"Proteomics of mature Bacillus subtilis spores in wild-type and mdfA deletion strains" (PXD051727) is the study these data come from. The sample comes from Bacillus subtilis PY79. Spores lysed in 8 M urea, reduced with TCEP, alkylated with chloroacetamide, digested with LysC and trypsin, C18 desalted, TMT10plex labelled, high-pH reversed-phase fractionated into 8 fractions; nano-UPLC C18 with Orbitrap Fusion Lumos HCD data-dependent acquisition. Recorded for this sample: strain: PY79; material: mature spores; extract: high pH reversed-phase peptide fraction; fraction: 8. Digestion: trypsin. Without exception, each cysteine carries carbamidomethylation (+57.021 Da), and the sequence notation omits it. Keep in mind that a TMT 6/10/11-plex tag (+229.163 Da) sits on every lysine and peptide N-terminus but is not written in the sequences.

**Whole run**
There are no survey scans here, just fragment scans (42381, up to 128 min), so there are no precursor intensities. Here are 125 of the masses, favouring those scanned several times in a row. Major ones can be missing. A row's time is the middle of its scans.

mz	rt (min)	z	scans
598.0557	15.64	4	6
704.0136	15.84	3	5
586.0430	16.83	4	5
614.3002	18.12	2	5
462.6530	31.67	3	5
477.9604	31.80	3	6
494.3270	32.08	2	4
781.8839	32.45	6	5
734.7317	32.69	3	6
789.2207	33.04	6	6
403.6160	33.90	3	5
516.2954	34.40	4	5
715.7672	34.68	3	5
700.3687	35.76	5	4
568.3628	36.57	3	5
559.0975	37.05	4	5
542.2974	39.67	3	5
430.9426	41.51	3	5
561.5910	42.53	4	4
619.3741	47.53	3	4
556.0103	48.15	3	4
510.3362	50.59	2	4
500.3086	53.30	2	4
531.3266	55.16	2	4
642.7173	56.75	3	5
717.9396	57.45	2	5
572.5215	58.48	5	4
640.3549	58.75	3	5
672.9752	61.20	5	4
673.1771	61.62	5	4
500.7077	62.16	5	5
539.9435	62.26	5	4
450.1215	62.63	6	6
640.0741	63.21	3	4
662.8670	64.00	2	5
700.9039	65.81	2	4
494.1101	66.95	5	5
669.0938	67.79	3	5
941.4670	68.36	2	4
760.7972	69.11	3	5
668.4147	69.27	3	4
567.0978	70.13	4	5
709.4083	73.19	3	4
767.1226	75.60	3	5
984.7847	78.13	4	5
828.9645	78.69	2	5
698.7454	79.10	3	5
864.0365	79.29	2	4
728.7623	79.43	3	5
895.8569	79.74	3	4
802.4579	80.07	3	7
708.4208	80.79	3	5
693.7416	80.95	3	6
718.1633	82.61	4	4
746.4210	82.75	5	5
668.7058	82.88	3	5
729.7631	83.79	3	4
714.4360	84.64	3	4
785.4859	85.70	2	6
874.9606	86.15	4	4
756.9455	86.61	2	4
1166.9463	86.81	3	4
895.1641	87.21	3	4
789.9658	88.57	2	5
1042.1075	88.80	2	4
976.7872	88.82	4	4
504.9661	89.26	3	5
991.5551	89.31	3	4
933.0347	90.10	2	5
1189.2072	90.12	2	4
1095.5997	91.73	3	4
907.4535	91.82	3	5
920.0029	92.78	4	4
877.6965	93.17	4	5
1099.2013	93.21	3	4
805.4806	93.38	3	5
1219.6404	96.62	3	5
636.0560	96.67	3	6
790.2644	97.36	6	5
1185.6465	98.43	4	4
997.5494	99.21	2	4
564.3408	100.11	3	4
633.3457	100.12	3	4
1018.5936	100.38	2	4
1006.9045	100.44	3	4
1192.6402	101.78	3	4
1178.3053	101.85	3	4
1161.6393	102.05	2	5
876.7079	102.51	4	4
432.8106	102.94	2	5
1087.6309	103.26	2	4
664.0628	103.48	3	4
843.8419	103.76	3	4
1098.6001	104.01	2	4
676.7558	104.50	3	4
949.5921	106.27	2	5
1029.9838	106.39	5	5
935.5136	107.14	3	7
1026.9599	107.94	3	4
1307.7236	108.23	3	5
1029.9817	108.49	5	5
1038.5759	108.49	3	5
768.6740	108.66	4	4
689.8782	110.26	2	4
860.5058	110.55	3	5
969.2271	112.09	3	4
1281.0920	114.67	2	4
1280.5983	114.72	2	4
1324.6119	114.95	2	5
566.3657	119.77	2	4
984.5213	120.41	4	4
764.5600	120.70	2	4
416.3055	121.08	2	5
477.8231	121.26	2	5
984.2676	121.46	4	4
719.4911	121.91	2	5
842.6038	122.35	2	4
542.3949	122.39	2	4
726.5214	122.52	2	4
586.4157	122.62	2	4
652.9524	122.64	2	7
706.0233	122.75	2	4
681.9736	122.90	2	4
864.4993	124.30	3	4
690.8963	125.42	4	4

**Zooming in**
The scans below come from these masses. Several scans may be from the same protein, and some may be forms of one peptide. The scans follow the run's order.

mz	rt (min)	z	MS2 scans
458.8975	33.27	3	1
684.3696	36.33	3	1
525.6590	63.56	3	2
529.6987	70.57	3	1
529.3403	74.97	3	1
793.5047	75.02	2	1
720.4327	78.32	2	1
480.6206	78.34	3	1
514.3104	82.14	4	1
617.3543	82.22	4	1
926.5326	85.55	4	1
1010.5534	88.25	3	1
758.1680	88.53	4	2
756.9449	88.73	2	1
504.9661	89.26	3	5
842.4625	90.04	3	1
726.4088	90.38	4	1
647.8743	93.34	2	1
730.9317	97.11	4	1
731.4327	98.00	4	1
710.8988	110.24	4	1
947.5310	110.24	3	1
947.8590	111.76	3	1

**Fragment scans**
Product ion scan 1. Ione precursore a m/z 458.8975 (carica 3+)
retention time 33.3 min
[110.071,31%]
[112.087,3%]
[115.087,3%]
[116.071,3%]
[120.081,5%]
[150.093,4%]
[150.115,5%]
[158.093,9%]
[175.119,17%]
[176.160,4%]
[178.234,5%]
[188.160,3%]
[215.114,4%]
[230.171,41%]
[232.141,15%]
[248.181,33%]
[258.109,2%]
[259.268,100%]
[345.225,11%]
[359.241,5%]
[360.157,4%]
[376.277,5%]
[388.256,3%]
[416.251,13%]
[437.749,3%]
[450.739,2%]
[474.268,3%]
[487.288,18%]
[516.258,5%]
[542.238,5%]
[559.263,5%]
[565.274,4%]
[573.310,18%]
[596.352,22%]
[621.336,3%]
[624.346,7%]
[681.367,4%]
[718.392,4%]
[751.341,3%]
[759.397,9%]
What each peak is: 110.071 = imm. H | 112.087 = imm. R-NH3 | 120.081 = imm. F | 158.093 = y1-NH3 | 175.119 = y1 | 215.114 = y2-NH3 | 230.171 = cleaved tag | 232.141 = y2 | 258.109 = int. GEA | 388.256 = a1 | 416.251 = b1 | 487.288 = b2 | 565.274 = y5 | 596.352 = a3 | 624.346 = b3 | 681.367 = b4 | 751.341 = y7
Assignment: WAHGEAFDGR [0.99]

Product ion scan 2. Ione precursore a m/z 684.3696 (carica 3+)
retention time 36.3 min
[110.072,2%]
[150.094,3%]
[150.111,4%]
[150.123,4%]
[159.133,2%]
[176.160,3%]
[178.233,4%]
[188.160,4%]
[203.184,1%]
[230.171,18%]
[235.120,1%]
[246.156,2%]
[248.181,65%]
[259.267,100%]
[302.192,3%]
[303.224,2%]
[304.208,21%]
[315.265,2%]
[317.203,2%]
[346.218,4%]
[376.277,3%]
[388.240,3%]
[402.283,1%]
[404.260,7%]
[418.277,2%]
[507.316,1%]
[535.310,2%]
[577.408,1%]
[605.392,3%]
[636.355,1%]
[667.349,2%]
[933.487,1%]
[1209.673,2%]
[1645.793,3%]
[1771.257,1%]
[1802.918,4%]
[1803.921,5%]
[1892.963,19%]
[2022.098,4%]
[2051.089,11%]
What each peak is: no assignments
Assignment: no peptide assigned

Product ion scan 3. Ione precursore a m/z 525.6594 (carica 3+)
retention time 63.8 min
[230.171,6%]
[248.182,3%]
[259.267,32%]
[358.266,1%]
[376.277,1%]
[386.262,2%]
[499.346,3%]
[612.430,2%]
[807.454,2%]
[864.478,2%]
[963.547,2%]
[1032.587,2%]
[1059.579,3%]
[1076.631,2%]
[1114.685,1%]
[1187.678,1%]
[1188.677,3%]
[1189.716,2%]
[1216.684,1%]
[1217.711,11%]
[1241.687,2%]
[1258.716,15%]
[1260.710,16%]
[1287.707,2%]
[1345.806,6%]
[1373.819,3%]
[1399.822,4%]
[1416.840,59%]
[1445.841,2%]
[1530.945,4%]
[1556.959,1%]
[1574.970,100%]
What each peak is: no assignments
Assignment: no reliable match

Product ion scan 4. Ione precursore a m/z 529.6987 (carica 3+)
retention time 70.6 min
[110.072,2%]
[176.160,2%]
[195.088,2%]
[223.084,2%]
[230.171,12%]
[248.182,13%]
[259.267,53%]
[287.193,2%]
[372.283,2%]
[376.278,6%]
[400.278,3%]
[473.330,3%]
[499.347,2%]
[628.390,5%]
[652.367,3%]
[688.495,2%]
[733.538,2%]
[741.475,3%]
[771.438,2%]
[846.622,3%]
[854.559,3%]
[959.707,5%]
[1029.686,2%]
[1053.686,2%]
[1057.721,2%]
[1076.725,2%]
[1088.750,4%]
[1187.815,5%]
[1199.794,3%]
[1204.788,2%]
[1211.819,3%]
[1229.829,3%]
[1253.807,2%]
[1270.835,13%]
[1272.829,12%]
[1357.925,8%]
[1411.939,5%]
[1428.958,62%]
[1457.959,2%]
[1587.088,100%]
What each peak is: 230.171 = cleaved tag | 287.193 = b1 | 372.283 = a2 | 376.278 = y1 | 400.278 = b2 | 499.347 = b3 | 628.390 = b4 | 733.538 = y2 | 741.475 = b5 | 846.622 = y3 | 854.559 = b6 | 959.707 = y4 | 1088.750 = y5 | 1187.815 = y6 | 1211.819 = b7 | 1587.088 = p
Assignment: GIVELLKK [0.90]

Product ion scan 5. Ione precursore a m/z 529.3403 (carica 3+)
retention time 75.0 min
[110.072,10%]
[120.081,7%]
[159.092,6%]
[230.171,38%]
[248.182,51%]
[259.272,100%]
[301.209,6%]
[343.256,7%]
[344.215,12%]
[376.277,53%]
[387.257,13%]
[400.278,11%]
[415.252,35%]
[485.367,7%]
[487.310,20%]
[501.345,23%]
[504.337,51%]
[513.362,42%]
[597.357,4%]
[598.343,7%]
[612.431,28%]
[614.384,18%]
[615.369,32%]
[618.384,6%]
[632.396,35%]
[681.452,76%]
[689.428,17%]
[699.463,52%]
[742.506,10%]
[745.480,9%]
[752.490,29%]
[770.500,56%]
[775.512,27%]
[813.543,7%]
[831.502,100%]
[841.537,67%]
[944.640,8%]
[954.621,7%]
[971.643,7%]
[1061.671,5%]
What each peak is: 230.171 = cleaved tag | 343.256 = b1 | 376.277 = y1 | 400.278 = b2 | 485.367 = a3 | 487.310 = y2-NH3 | 504.337 = y2 | 513.362 = b3 | 612.431 = b4 | 614.384 = y3-H2O | 615.369 = y3-NH3 | 632.396 = y3 | 681.452 = b5-H2O | 699.463 = b5 | 742.506 = a6 | 745.480 = y4 | 752.490 = b6-H2O | 770.500 = b6 | 813.543 = a7 | 841.537 = b7 | 954.621 = b8
Assignment: IGLVSAALQQK [0.99]

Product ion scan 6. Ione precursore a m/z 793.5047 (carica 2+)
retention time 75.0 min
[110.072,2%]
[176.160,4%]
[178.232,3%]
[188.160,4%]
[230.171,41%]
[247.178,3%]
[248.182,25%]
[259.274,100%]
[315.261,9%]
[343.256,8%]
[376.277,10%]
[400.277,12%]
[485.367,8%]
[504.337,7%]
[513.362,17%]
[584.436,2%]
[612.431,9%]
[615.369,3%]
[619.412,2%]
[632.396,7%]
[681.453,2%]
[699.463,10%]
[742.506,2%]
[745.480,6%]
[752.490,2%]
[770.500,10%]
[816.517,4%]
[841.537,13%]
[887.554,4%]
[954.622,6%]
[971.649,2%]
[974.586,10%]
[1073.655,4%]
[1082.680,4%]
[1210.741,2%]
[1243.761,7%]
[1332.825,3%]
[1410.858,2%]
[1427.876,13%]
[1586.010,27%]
The same neutral mass as scan 5, at another charge and at about the same time. The peaks in common include that scan's b5, b6, b7, b8, y1, y2, y3 and y4.
What each peak is: 230.171 = cleaved tag | 315.261 = a1 | 343.256 = b1 | 376.277 = y1 | 400.277 = b2 | 485.367 = a3 | 504.337 = y2 | 513.362 = b3 | 584.436 = a4 | 612.431 = b4 | 615.369 = y3-NH3 | 632.396 = y3 | 681.453 = b5-H2O | 699.463 = b5 | 742.506 = a6 | 745.480 = y4 | 752.490 = b6-H2O | 770.500 = b6 | 816.517 = y5 | 841.537 = b7 | 887.554 = y6 | 954.622 = b8 | 974.586 = y7 | 1073.655 = y8 | 1082.680 = b9 | 1210.741 = b10 | 1243.761 = y10 | 1586.010 = p
Assignment: IGLVSAALQQK [0.99]

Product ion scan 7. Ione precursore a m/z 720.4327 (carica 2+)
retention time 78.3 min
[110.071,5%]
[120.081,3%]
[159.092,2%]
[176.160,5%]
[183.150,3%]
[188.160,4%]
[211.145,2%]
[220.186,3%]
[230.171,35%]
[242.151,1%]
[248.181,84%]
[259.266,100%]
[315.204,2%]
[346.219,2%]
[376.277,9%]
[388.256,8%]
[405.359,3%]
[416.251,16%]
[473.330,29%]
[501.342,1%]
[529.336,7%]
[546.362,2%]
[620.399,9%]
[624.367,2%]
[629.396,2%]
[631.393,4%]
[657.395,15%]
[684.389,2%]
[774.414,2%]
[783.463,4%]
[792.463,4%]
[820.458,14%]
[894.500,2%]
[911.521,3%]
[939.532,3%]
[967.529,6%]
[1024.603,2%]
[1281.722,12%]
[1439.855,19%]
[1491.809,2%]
What each peak is: 120.081 = imm. F | 159.092 = imm. W | 230.171 = cleaved tag | 376.277 = y1 | 388.256 = a1 | 416.251 = b1 | 473.330 = y2 | 501.342 = a2 | 529.336 = b2 | 620.399 = y3 | 629.396 = a3 | 657.395 = b3 | 783.463 = y4 | 792.463 = a4 | 820.458 = b4 | 894.500 = y5-NH3 | 911.521 = y5 | 939.532 = a5 | 967.529 = b5 | 1024.603 = y6 | 1439.855 = p
Assignment: WIQYFPK [0.90]

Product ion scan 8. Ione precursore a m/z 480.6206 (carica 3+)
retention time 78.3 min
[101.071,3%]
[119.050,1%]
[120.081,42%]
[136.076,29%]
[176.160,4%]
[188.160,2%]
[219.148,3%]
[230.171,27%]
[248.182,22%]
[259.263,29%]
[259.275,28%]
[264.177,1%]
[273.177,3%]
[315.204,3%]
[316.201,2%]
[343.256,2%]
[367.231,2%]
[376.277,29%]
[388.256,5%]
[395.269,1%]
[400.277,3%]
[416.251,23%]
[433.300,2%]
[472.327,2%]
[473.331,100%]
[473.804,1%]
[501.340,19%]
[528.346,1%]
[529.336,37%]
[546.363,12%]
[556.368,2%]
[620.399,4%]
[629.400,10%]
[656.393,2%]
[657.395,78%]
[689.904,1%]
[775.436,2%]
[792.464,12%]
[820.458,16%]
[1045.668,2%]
The same neutral mass as scan 7, in a different charge state and at about the same time. The peaks in common include scan 7's b1, b2, b3, b4, y1, y2 and y3.
What each peak is: 101.071 = imm. Q | 120.081 = imm. F | 136.076 = imm. Y | 230.171 = cleaved tag | 376.277 = y1 | 388.256 = a1 | 416.251 = b1 | 473.331 = y2 | 501.340 = a2 | 529.336 = b2 | 620.399 = y3 | 629.400 = a3 | 657.395 = b3 | 792.464 = a4 | 820.458 = b4
Assignment: WIQYFPK [0.99]

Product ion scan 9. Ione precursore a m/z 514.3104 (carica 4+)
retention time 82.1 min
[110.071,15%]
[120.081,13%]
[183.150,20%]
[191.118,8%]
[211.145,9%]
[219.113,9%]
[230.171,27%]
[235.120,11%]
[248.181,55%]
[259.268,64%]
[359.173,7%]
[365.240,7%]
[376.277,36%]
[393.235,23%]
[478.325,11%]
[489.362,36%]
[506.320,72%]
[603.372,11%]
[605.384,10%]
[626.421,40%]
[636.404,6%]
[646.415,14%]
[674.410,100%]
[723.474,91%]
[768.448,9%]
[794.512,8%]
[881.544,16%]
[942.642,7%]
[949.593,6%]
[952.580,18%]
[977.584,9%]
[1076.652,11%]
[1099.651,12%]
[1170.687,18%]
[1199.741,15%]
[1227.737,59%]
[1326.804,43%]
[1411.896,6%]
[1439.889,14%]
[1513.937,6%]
What each peak is: 110.071 = imm. H | 120.081 = imm. F | 183.150 = int. IP-CO | 191.118 = int. AF-CO | 211.145 = int. IP | 219.113 = int. AF | 230.171 = cleaved tag | 235.120 = int. PH | 365.240 = a1 | 376.277 = y1 | 393.235 = b1 | 478.325 = a2 | 489.362 = y2 | 506.320 = b2 | 603.372 = b3 | 626.421 = y3 | 646.415 = a4 | 674.410 = b4 | 723.474 = y4 | 794.512 = y5 | 881.544 = y6 | 952.580 = y7 | 1099.651 = y8 | 1170.687 = y9
Assignment: YIPAPIAFASAPHLK [0.99]

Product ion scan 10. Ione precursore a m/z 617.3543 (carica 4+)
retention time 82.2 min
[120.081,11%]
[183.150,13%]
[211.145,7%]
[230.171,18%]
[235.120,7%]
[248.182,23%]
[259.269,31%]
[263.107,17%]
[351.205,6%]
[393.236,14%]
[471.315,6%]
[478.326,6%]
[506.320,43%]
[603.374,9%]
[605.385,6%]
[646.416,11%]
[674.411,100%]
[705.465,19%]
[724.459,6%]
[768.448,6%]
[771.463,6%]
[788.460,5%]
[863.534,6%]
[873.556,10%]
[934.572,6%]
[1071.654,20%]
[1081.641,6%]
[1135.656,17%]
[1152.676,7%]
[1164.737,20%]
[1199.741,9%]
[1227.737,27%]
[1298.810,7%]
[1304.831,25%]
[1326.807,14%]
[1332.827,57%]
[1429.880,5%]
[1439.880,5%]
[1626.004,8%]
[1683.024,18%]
Relative to scan 9, this peptide measures about 412.18 Da heavier. The peaks in common include that scan's b1, b2, b3 and b4. Moved by the same mass: that scan's y1 to 788.460 (y5 here), y4 to 1135.656 (y8 here).
What each peak is: 120.081 = imm. F | 230.171 = cleaved tag | 263.107 = y2 | 393.236 = b1 | 478.326 = a2 | 506.320 = b2 | 603.374 = b3 | 646.416 = a4 | 674.411 = b4 | 705.465 = int. PHLK | 724.459 = y5-CH4SO | 771.463 = b5 | 788.460 = y5 | 873.556 = int. PHLKPA | 1071.654 = y8-CH4SO | 1135.656 = y8
Assignment: YIPAPIAFASAPHLKPAPM[Oxidation] [0.80] / YIPAPIAFASAPHLKPAP[Oxidation]M [0.05]

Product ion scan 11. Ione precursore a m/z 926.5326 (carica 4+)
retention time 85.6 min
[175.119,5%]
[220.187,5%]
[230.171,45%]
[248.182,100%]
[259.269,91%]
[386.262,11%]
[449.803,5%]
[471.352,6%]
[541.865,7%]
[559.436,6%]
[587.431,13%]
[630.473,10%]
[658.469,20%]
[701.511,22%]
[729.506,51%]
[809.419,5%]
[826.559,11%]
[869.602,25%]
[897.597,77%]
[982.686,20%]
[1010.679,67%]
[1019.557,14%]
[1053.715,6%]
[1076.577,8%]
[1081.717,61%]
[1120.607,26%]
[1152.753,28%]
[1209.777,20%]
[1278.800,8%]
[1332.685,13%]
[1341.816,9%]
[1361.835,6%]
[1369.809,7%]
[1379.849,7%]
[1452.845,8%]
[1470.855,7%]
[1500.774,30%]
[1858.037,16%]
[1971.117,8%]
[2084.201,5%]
What each peak is: 175.119 = y1 | 230.171 = cleaved tag | 471.352 = int. IK | 559.436 = a1 | 587.431 = b1 | 630.473 = a2 | 658.469 = b2 | 701.511 = a3 | 729.506 = b3 | 809.419 = y7 | 826.559 = b4 | 869.602 = a5 | 897.597 = b5 | 982.686 = a6 | 1010.679 = b6 | 1019.557 = y9 | 1081.717 = b7 | 1120.607 = y10 | 1152.753 = b8 | 1209.777 = b9 | 1332.685 = y12 | 1341.816 = a10 | 1369.809 = b10 | 1452.845 = b11-H2O | 1470.855 = b11 | 1500.774 = y14 | 1858.037 = y15 | 1971.117 = y16 | 2084.201 = y17
Assignment: KAAPALAAGCTFIIKPAPDTPLSAYELAR as its M+2 isotope [0.99]

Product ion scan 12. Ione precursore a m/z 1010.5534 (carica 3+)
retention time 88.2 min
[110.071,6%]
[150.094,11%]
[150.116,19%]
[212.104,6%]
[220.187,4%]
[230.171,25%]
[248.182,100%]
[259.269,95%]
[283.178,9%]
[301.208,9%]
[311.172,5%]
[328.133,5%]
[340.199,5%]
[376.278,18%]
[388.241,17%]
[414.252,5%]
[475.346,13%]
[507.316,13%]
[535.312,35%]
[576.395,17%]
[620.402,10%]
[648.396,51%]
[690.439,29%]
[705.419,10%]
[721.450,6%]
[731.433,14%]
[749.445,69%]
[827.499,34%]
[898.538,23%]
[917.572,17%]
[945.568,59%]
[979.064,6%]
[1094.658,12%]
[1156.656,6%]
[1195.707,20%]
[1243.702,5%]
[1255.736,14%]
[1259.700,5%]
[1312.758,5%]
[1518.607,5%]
What each peak is: 110.071 = imm. H | 212.104 = int. PGG | 230.171 = cleaved tag | 301.208 = b1 | 311.172 = int. VPGG | 376.278 = y1 | 388.241 = b2 | 414.252 = y5^2 | 475.346 = y2 | 507.316 = a3 | 535.312 = b3 | 576.395 = y3 | 620.402 = a4 | 648.396 = b4 | 690.439 = y4 | 721.450 = a5 | 731.433 = b5-H2O | 749.445 = b5 | 827.499 = y5 | 898.538 = y6 | 917.572 = a7 | 945.568 = b7 | 1094.658 = y8-CH4SO | 1156.656 = b10 | 1195.707 = y9-CH4SO | 1255.736 = b11 | 1259.700 = y9 | 1312.758 = b12
Assignment: ASFITPVPGGVGPM[Oxidation]TITM[Oxidation]LAHNTVK [0.99]

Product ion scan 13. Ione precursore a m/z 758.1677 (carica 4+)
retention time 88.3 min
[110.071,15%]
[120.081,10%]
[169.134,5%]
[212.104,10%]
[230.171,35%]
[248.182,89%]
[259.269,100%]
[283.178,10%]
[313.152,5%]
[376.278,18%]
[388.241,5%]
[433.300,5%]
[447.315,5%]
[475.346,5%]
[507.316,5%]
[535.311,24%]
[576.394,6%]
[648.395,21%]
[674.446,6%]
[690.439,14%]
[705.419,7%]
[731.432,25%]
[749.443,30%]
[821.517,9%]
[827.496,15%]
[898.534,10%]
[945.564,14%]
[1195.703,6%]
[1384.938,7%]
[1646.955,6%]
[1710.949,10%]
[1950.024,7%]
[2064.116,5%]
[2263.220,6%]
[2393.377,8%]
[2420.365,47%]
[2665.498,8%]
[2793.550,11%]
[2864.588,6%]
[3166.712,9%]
The same neutral mass as scan 12, in a different charge state and at about the same time. Shared peaks include that scan's b5, b7, y1, y2, y3, y4, y5 and y6.
What each peak is: 110.071 = imm. H | 120.081 = imm. F | 212.104 = int. PGG | 230.171 = cleaved tag | 376.278 = y1 | 388.241 = b2 | 475.346 = y2 | 507.316 = a3 | 535.311 = b3 | 576.394 = y3 | 648.395 = b4 | 690.439 = y4 | 731.432 = b5-H2O | 749.443 = b5 | 827.496 = y5 | 898.534 = y6 | 945.564 = b7 | 1195.703 = y9-CH4SO | 1710.949 = y14-CH4SO | 2263.220 = y20-H2O
Assignment: ASFITPVPGGVGPM[Oxidation]TITM[Oxidation]LAHNTVK [0.90]

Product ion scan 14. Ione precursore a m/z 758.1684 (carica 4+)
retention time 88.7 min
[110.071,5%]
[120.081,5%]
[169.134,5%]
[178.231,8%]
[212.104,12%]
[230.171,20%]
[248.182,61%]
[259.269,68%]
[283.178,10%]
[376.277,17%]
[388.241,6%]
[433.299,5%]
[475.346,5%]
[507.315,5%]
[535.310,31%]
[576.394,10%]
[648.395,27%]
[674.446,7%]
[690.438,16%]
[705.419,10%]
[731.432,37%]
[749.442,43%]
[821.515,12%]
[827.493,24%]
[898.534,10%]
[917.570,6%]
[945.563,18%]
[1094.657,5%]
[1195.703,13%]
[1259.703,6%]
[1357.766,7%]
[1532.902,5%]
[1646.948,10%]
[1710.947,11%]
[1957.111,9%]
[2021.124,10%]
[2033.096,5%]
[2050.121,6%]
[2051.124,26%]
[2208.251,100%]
The same precursor as scan 13 and at about the same time. Shared peaks include scan 13's b5, b7, y1, y2, y3, y4, y5 and y6.
What each peak is: 110.071 = imm. H | 120.081 = imm. F | 212.104 = int. PGG | 230.171 = cleaved tag | 376.277 = y1 | 388.241 = b2 | 475.346 = y2 | 507.315 = a3 | 535.310 = b3 | 576.394 = y3 | 648.395 = b4 | 690.438 = y4 | 731.432 = b5-H2O | 749.442 = b5 | 827.493 = y5 | 898.534 = y6 | 917.570 = a7 | 945.563 = b7 | 1094.657 = y8-CH4SO | 1195.703 = y9-CH4SO | 1259.703 = y9 | 1710.947 = y14-CH4SO | 2021.124 = y18-CH4SO
Assignment: ASFITPVPGGVGPM[Oxidation]TITM[Oxidation]LAHNTVK [0.98]

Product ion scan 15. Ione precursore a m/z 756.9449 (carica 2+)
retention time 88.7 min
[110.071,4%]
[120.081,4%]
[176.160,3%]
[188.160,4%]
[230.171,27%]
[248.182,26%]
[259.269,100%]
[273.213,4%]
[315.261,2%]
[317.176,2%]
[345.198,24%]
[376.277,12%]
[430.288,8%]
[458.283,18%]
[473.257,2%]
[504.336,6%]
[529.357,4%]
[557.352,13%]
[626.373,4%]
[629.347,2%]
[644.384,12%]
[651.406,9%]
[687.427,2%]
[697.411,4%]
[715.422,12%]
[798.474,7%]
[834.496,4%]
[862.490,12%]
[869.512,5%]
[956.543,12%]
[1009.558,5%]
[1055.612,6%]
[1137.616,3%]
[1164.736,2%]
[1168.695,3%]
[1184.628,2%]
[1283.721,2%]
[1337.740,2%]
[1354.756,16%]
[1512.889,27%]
What each peak is: 120.081 = imm. F | 230.171 = cleaved tag | 345.198 = b1 | 376.277 = y1 | 430.288 = a2 | 458.283 = b2 | 504.336 = y2 | 529.357 = a3 | 557.352 = b3 | 626.373 = b4-H2O | 644.384 = b4 | 651.406 = y3 | 687.427 = a5 | 697.411 = b5-H2O | 715.422 = b5 | 798.474 = y4 | 834.496 = a6 | 862.490 = b6 | 869.512 = y5 | 956.543 = y6 | 1009.558 = b7 | 1055.612 = y7 | 1137.616 = b8 | 1168.695 = y8 | 1512.889 = p
Assignment: DLVSAFFQK [0.99]

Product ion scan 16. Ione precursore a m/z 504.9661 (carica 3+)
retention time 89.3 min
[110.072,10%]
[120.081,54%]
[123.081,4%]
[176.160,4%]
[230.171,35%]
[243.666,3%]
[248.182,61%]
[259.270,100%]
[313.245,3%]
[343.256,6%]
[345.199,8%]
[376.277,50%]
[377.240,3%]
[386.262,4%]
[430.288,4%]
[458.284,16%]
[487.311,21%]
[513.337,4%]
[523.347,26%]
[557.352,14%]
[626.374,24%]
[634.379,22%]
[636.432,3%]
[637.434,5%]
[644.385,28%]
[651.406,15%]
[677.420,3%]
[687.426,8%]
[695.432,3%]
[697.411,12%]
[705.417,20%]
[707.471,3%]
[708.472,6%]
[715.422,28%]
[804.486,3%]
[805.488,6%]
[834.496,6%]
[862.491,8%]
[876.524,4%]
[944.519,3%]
Same neutral mass as scan 15, in a different charge state. Recurring here: that scan's b1, b2, b3, b4, b5, b6, y1 and y3.
What each peak is: 120.081 = imm. F | 230.171 = cleaved tag | 345.199 = b1 | 376.277 = y1 | 430.288 = a2 | 458.284 = b2 | 487.311 = y2-NH3 | 557.352 = b3 | 626.374 = b4-H2O | 634.379 = y3-NH3 | 644.385 = b4 | 651.406 = y3 | 687.426 = a5 | 697.411 = b5-H2O | 715.422 = b5 | 834.496 = a6 | 862.491 = b6
Assignment: DLVSAFFQK [0.99]

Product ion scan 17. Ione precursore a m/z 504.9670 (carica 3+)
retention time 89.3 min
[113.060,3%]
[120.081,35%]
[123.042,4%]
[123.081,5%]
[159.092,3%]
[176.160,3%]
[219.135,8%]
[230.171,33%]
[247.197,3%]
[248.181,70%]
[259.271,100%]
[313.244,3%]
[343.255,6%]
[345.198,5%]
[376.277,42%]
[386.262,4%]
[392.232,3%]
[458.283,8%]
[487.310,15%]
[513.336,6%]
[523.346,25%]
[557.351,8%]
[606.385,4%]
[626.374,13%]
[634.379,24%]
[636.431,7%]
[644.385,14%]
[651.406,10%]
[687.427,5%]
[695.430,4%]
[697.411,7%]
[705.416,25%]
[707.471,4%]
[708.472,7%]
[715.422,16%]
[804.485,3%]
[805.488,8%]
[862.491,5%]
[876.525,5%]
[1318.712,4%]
The same precursor as scan 16 and at about the same time. Shared peaks include scan 16's b1, b2, b3, b4, b5, b6, y1 and y3.
What each peak is: 120.081 = imm. F | 230.171 = cleaved tag | 345.198 = b1 | 376.277 = y1 | 458.283 = b2 | 487.310 = y2-NH3 | 557.351 = b3 | 626.374 = b4-H2O | 634.379 = y3-NH3 | 644.385 = b4 | 651.406 = y3 | 687.427 = a5 | 697.411 = b5-H2O | 715.422 = b5 | 862.491 = b6
Assignment: DLVSAFFQK [0.98]

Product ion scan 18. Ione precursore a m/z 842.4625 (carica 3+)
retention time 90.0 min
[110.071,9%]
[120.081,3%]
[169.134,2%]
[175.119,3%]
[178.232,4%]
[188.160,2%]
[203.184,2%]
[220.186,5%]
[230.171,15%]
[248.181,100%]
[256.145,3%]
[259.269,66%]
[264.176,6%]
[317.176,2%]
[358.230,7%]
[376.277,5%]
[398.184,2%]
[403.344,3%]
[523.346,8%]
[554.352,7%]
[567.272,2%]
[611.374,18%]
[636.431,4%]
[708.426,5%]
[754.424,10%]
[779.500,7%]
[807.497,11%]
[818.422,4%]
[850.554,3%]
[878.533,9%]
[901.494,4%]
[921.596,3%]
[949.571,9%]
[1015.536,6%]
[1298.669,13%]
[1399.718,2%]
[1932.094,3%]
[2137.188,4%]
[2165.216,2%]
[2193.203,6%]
What each peak is: 120.081 = imm. F | 175.119 = y1 | 230.171 = cleaved tag | 358.230 = b1 | 554.352 = b3 | 611.374 = b4 | 708.426 = b5 | 754.424 = y7-CH4SO | 779.500 = a6 | 807.497 = b6 | 818.422 = y7 | 878.533 = b7 | 901.494 = y8-CH4SO | 949.571 = b8 | 1015.536 = y9-CH4SO | 1298.669 = y11-CH4SO | 1399.718 = y12-CH4SO
Assignment: QPVGPVAAITPWNFPNAM[Oxidation]ITR [0.90]

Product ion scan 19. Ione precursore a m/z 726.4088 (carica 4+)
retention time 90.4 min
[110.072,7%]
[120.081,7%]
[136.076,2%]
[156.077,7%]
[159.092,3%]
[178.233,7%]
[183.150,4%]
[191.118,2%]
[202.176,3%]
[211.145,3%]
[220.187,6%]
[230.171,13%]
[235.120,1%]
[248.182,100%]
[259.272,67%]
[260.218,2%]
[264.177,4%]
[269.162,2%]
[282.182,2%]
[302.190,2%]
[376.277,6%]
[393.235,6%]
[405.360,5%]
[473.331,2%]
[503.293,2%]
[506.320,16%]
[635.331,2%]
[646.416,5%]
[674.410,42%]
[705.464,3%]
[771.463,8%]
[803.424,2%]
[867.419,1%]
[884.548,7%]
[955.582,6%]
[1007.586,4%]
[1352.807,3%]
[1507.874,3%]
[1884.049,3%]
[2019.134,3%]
Relative to scan 9, this peptide measures about 848.39 Da heavier. Shared peaks include scan 9's b1, b2 and b4.
What each peak is: 110.072 = imm. H | 120.081 = imm. F | 136.076 = imm. Y | 156.077 = y1 | 159.092 = imm. W | 230.171 = cleaved tag | 269.162 = y2 | 282.182 = int. IPA | 393.235 = b1 | 506.320 = b2 | 635.331 = y5-CH4SO | 646.416 = a4 | 674.410 = b4 | 705.464 = int. PHLK | 771.463 = b5 | 803.424 = y7-CH4SO | 867.419 = y7 | 884.548 = b6 | 955.582 = b7 | 1507.874 = y11-CH4SO | 1884.049 = y15-CH4SO
Assignment: YIPAPIAFASAPHLKPAPM[Oxidation]WLH [0.80] / YIPAPIAFASAPHLKPAPMW[Oxidation]LH [0.05]

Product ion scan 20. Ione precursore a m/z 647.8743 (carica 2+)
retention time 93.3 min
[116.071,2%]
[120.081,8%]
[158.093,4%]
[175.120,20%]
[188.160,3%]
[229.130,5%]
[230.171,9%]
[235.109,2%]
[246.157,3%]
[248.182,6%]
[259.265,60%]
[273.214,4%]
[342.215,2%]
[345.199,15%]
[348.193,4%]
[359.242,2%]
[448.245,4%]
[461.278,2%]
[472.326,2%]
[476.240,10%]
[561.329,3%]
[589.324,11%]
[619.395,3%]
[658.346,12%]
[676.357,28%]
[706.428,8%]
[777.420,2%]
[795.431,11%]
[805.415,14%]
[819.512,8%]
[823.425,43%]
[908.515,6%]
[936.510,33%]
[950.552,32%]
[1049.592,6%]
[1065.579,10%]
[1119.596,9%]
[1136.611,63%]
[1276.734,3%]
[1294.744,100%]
What each peak is: 120.081 = imm. F | 158.093 = y1-NH3 | 175.120 = y1 | 229.130 = y2-NH3 | 230.171 = cleaved tag | 235.109 = int. SF | 246.157 = y2 | 342.215 = y3-NH3 | 345.199 = b1 | 348.193 = int. LSF | 359.242 = y3 | 448.245 = a2 | 461.278 = int. LSFL | 472.326 = y4 | 476.240 = b2 | 561.329 = a3 | 589.324 = b3 | 619.395 = y5 | 658.346 = b4-H2O | 676.357 = b4 | 706.428 = y6 | 795.431 = a5 | 805.415 = b5-H2O | 819.512 = y7 | 823.425 = b5 | 908.515 = a6 | 936.510 = b6 | 950.552 = y8 | 1049.592 = b7 | 1294.744 = p
Assignment: DMLSFLIAR [0.95] / DMLSFLLAR [0.05]

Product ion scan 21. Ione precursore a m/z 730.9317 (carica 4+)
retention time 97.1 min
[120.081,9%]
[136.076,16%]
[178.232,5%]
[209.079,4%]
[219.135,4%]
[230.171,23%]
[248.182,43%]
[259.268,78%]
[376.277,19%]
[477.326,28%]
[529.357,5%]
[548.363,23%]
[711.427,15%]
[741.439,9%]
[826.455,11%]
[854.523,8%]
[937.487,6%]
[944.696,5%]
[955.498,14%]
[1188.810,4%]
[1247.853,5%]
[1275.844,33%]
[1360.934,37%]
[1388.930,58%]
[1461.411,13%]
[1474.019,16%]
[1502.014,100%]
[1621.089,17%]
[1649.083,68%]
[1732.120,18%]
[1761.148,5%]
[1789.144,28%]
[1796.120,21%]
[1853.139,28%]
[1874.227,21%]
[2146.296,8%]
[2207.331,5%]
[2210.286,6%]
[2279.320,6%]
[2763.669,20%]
What each peak is: 120.081 = imm. F | 136.076 = imm. Y | 230.171 = cleaved tag | 376.277 = y1 | 477.326 = y2 | 548.363 = y3 | 711.427 = y4 | 826.455 = y5 | 937.487 = y6-H2O | 944.696 = b2 | 955.498 = y6 | 1188.810 = b4 | 1247.853 = a5 | 1275.844 = b5 | 1360.934 = a6 | 1388.930 = b6 | 1474.019 = a7 | 1502.014 = b7 | 1621.089 = a8 | 1649.083 = b8 | 1732.120 = b9-CH4SO | 1789.144 = b10-CH4SO | 1796.120 = b9 | 1853.139 = b10 | 2146.296 = b13-CH4SO | 2210.286 = b13
Assignment: KKPFSILFM[Oxidation]GIEDYATK [0.99]

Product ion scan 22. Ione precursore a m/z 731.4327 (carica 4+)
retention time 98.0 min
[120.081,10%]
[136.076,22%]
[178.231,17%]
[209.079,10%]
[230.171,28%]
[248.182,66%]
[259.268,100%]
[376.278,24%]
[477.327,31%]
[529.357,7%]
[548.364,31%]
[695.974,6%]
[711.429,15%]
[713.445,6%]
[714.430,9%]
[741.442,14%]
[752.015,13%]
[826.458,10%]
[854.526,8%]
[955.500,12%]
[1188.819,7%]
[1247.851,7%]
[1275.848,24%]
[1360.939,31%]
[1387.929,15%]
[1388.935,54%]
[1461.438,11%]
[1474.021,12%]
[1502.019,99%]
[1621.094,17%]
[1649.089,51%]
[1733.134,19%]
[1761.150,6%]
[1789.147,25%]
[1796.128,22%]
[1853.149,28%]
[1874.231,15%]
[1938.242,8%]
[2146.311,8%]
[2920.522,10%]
What each peak is: 120.081 = imm. F | 136.076 = imm. Y | 230.171 = cleaved tag | 376.278 = y1 | 477.327 = y2 | 548.364 = y3 | 711.429 = y4 | 826.458 = y5 | 955.500 = y6 | 1188.819 = b4 | 1247.851 = a5 | 1275.848 = b5 | 1360.939 = a6 | 1388.935 = b6 | 1474.021 = a7 | 1502.019 = b7 | 1621.094 = a8 | 1649.089 = b8 | 1789.147 = b10-CH4SO | 1796.128 = b9 | 1853.149 = b10 | 2146.311 = b13-CH4SO
Assignment: KKPFSILFM[Oxidation]GIEDYATK as its M+2 isotope [0.99]

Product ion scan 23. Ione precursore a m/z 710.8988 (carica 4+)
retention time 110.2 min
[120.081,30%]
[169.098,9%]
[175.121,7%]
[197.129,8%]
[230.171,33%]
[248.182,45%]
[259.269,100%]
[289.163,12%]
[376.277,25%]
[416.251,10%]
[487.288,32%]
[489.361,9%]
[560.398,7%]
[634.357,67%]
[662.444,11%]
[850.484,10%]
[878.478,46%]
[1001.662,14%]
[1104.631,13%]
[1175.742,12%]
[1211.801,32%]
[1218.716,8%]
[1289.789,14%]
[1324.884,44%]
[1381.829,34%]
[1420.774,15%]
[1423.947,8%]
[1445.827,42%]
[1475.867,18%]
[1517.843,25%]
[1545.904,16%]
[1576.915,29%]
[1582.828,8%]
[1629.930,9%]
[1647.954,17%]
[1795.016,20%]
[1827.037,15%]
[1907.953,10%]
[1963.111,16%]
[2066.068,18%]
What each peak is: 120.081 = imm. F | 169.098 = int. PA | 230.171 = cleaved tag | 376.277 = y1 | 416.251 = b1 | 487.288 = b2 | 489.361 = y2 | 560.398 = y3 | 634.357 = b3 | 850.484 = a5 | 878.478 = b5 | 1175.742 = y6 | 1289.789 = y7 | 1475.867 = y8 | 1576.915 = y9 | 1629.930 = y10-H2O | 1647.954 = y10 | 1795.016 = y11 | 1963.111 = y13
Assignment: WAFPFPAFATWNKEEAIK [0.99]

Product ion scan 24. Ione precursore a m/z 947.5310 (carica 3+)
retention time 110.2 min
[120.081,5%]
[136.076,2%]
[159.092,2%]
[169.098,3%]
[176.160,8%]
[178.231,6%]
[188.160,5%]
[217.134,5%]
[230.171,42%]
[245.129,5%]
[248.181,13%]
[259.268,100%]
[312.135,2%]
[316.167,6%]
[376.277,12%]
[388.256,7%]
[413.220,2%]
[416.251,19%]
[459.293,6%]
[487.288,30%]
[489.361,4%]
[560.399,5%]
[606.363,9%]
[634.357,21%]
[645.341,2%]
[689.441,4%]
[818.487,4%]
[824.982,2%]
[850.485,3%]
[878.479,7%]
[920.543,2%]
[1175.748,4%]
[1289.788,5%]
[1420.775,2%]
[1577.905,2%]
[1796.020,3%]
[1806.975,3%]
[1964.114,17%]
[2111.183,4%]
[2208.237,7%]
Same neutral mass as scan 23, in a different charge state and at about the same time. Shared peaks include that scan's b2, b3, b5, y1, y2, y3, y6 and y7.
What each peak is: 120.081 = imm. F | 159.092 = imm. W | 230.171 = cleaved tag | 316.167 = int. AFP | 376.277 = y1 | 388.256 = a1 | 413.220 = int. PFPA | 416.251 = b1 | 459.293 = a2 | 487.288 = b2 | 489.361 = y2 | 560.399 = y3 | 606.363 = a3 | 634.357 = b3 | 689.441 = y4 | 818.487 = y5 | 850.485 = a5 | 878.479 = b5 | 1175.748 = y6 | 1289.788 = y7
Assignment: WAFPFPAFATWNKEEAIK [0.99]

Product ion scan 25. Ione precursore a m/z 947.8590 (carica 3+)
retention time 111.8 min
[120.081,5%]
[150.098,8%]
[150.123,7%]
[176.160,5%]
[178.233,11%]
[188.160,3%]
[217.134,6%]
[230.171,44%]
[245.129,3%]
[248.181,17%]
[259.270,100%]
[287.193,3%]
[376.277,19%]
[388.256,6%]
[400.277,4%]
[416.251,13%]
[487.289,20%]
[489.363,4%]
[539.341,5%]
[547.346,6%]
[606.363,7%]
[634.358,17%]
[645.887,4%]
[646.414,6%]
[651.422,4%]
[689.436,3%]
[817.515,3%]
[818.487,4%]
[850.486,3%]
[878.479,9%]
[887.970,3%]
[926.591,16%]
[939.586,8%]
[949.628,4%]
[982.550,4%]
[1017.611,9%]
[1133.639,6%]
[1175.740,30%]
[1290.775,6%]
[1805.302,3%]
Relative to scan 24, the neutral mass is about 0.98 Da heavier. The peaks in common include scan 24's b2, b3, b5, y1, y2, y4, y5 and y6. Shifted by that mass: scan 24's y7 to 1290.775.
What each peak is: 120.081 = imm. F | 230.171 = cleaved tag | 376.277 = y1 | 388.256 = a1 | 416.251 = b1 | 487.289 = b2 | 489.363 = y2 | 606.363 = a3 | 634.358 = b3 | 645.887 = y7^2 | 689.436 = y4 | 818.487 = y5 | 850.486 = a5 | 878.479 = b5 | 982.550 = y13^2 | 1175.740 = y6 | 1290.775 = y7
Assignment: WAFPFPAFATWN[Deamidated]KEEAIK [0.90]

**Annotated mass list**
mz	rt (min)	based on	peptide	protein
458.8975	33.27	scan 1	WAHGEAFDGR	yjqC
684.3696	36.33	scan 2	unknown	-
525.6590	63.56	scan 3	unknown	-
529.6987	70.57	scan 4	GIVELLKK	folD
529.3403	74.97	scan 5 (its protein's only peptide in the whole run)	IGLVSAALQQK	ylmA (rests on one peptide)
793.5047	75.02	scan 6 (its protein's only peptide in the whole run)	IGLVSAALQQK	ylmA (rests on one peptide)
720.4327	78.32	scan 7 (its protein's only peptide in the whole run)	WIQYFPK	ykoN (rests on one peptide)
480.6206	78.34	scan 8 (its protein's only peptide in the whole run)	WIQYFPK	ykoN (rests on one peptide)
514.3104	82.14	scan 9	YIPAPIAFASAPHLK	yjqC
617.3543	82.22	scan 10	YIPAPIAFASAPHLKPAPM[Oxidation] (site uncertain)	yjqC
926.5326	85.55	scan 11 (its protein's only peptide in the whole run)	KAAPALAAGCTFIIKPAPDTPLSAYELAR as its M+2 isotope	gabD (rests on one peptide)
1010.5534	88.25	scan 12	ASFITPVPGGVGPM[Oxidation]TITM[Oxidation]LAHNTVK	folD
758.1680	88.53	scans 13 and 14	ASFITPVPGGVGPM[Oxidation]TITM[Oxidation]LAHNTVK	folD
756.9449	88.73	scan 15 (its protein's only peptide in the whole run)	DLVSAFFQK	yxbD (rests on one peptide)
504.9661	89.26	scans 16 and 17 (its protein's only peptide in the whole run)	DLVSAFFQK	yxbD (rests on one peptide)
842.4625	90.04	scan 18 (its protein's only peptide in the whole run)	QPVGPVAAITPWNFPNAM[Oxidation]ITR	gabD (rests on one peptide)
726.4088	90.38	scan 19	YIPAPIAFASAPHLKPAPM[Oxidation]WLH (site uncertain)	yjqC
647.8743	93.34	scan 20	DMLSFLIAR	yjqC (or a close relative)
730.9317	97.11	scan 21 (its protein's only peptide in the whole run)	KKPFSILFM[Oxidation]GIEDYATK	tagV (rests on one peptide)
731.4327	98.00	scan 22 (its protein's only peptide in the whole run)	KKPFSILFM[Oxidation]GIEDYATK as its M+2 isotope	tagV (rests on one peptide)
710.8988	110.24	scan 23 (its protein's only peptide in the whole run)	WAFPFPAFATWNKEEAIK	yobT (rests on one peptide)
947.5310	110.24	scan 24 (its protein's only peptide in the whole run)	WAFPFPAFATWNKEEAIK	yobT (rests on one peptide)
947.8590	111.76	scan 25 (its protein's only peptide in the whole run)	WAFPFPAFATWN[Deamidated]KEEAIK	yobT (rests on one peptide)

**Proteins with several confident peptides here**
- Scans 1, 9, 10, 19 and 20: 5 peptides of Uncharacterized protein YjqC (yjqC, O34423). These scans cover residues 171-179, 234-243 and 248-269 of its 278 residues. 1 of the peptides could also come from a close relative.
- Scans 4, 12, 13 and 14: 2 peptides of Bifunctional protein FolD (folD, P54382). These scans cover residues 144-151 and 252-276 of its 283 residues.
- Scans 11 and 18: 2 peptides of Succinate-semialdehyde dehydrogenase [NADP(+)] (gabD, P94428). These scans cover residues 122-171 of its 462 residues.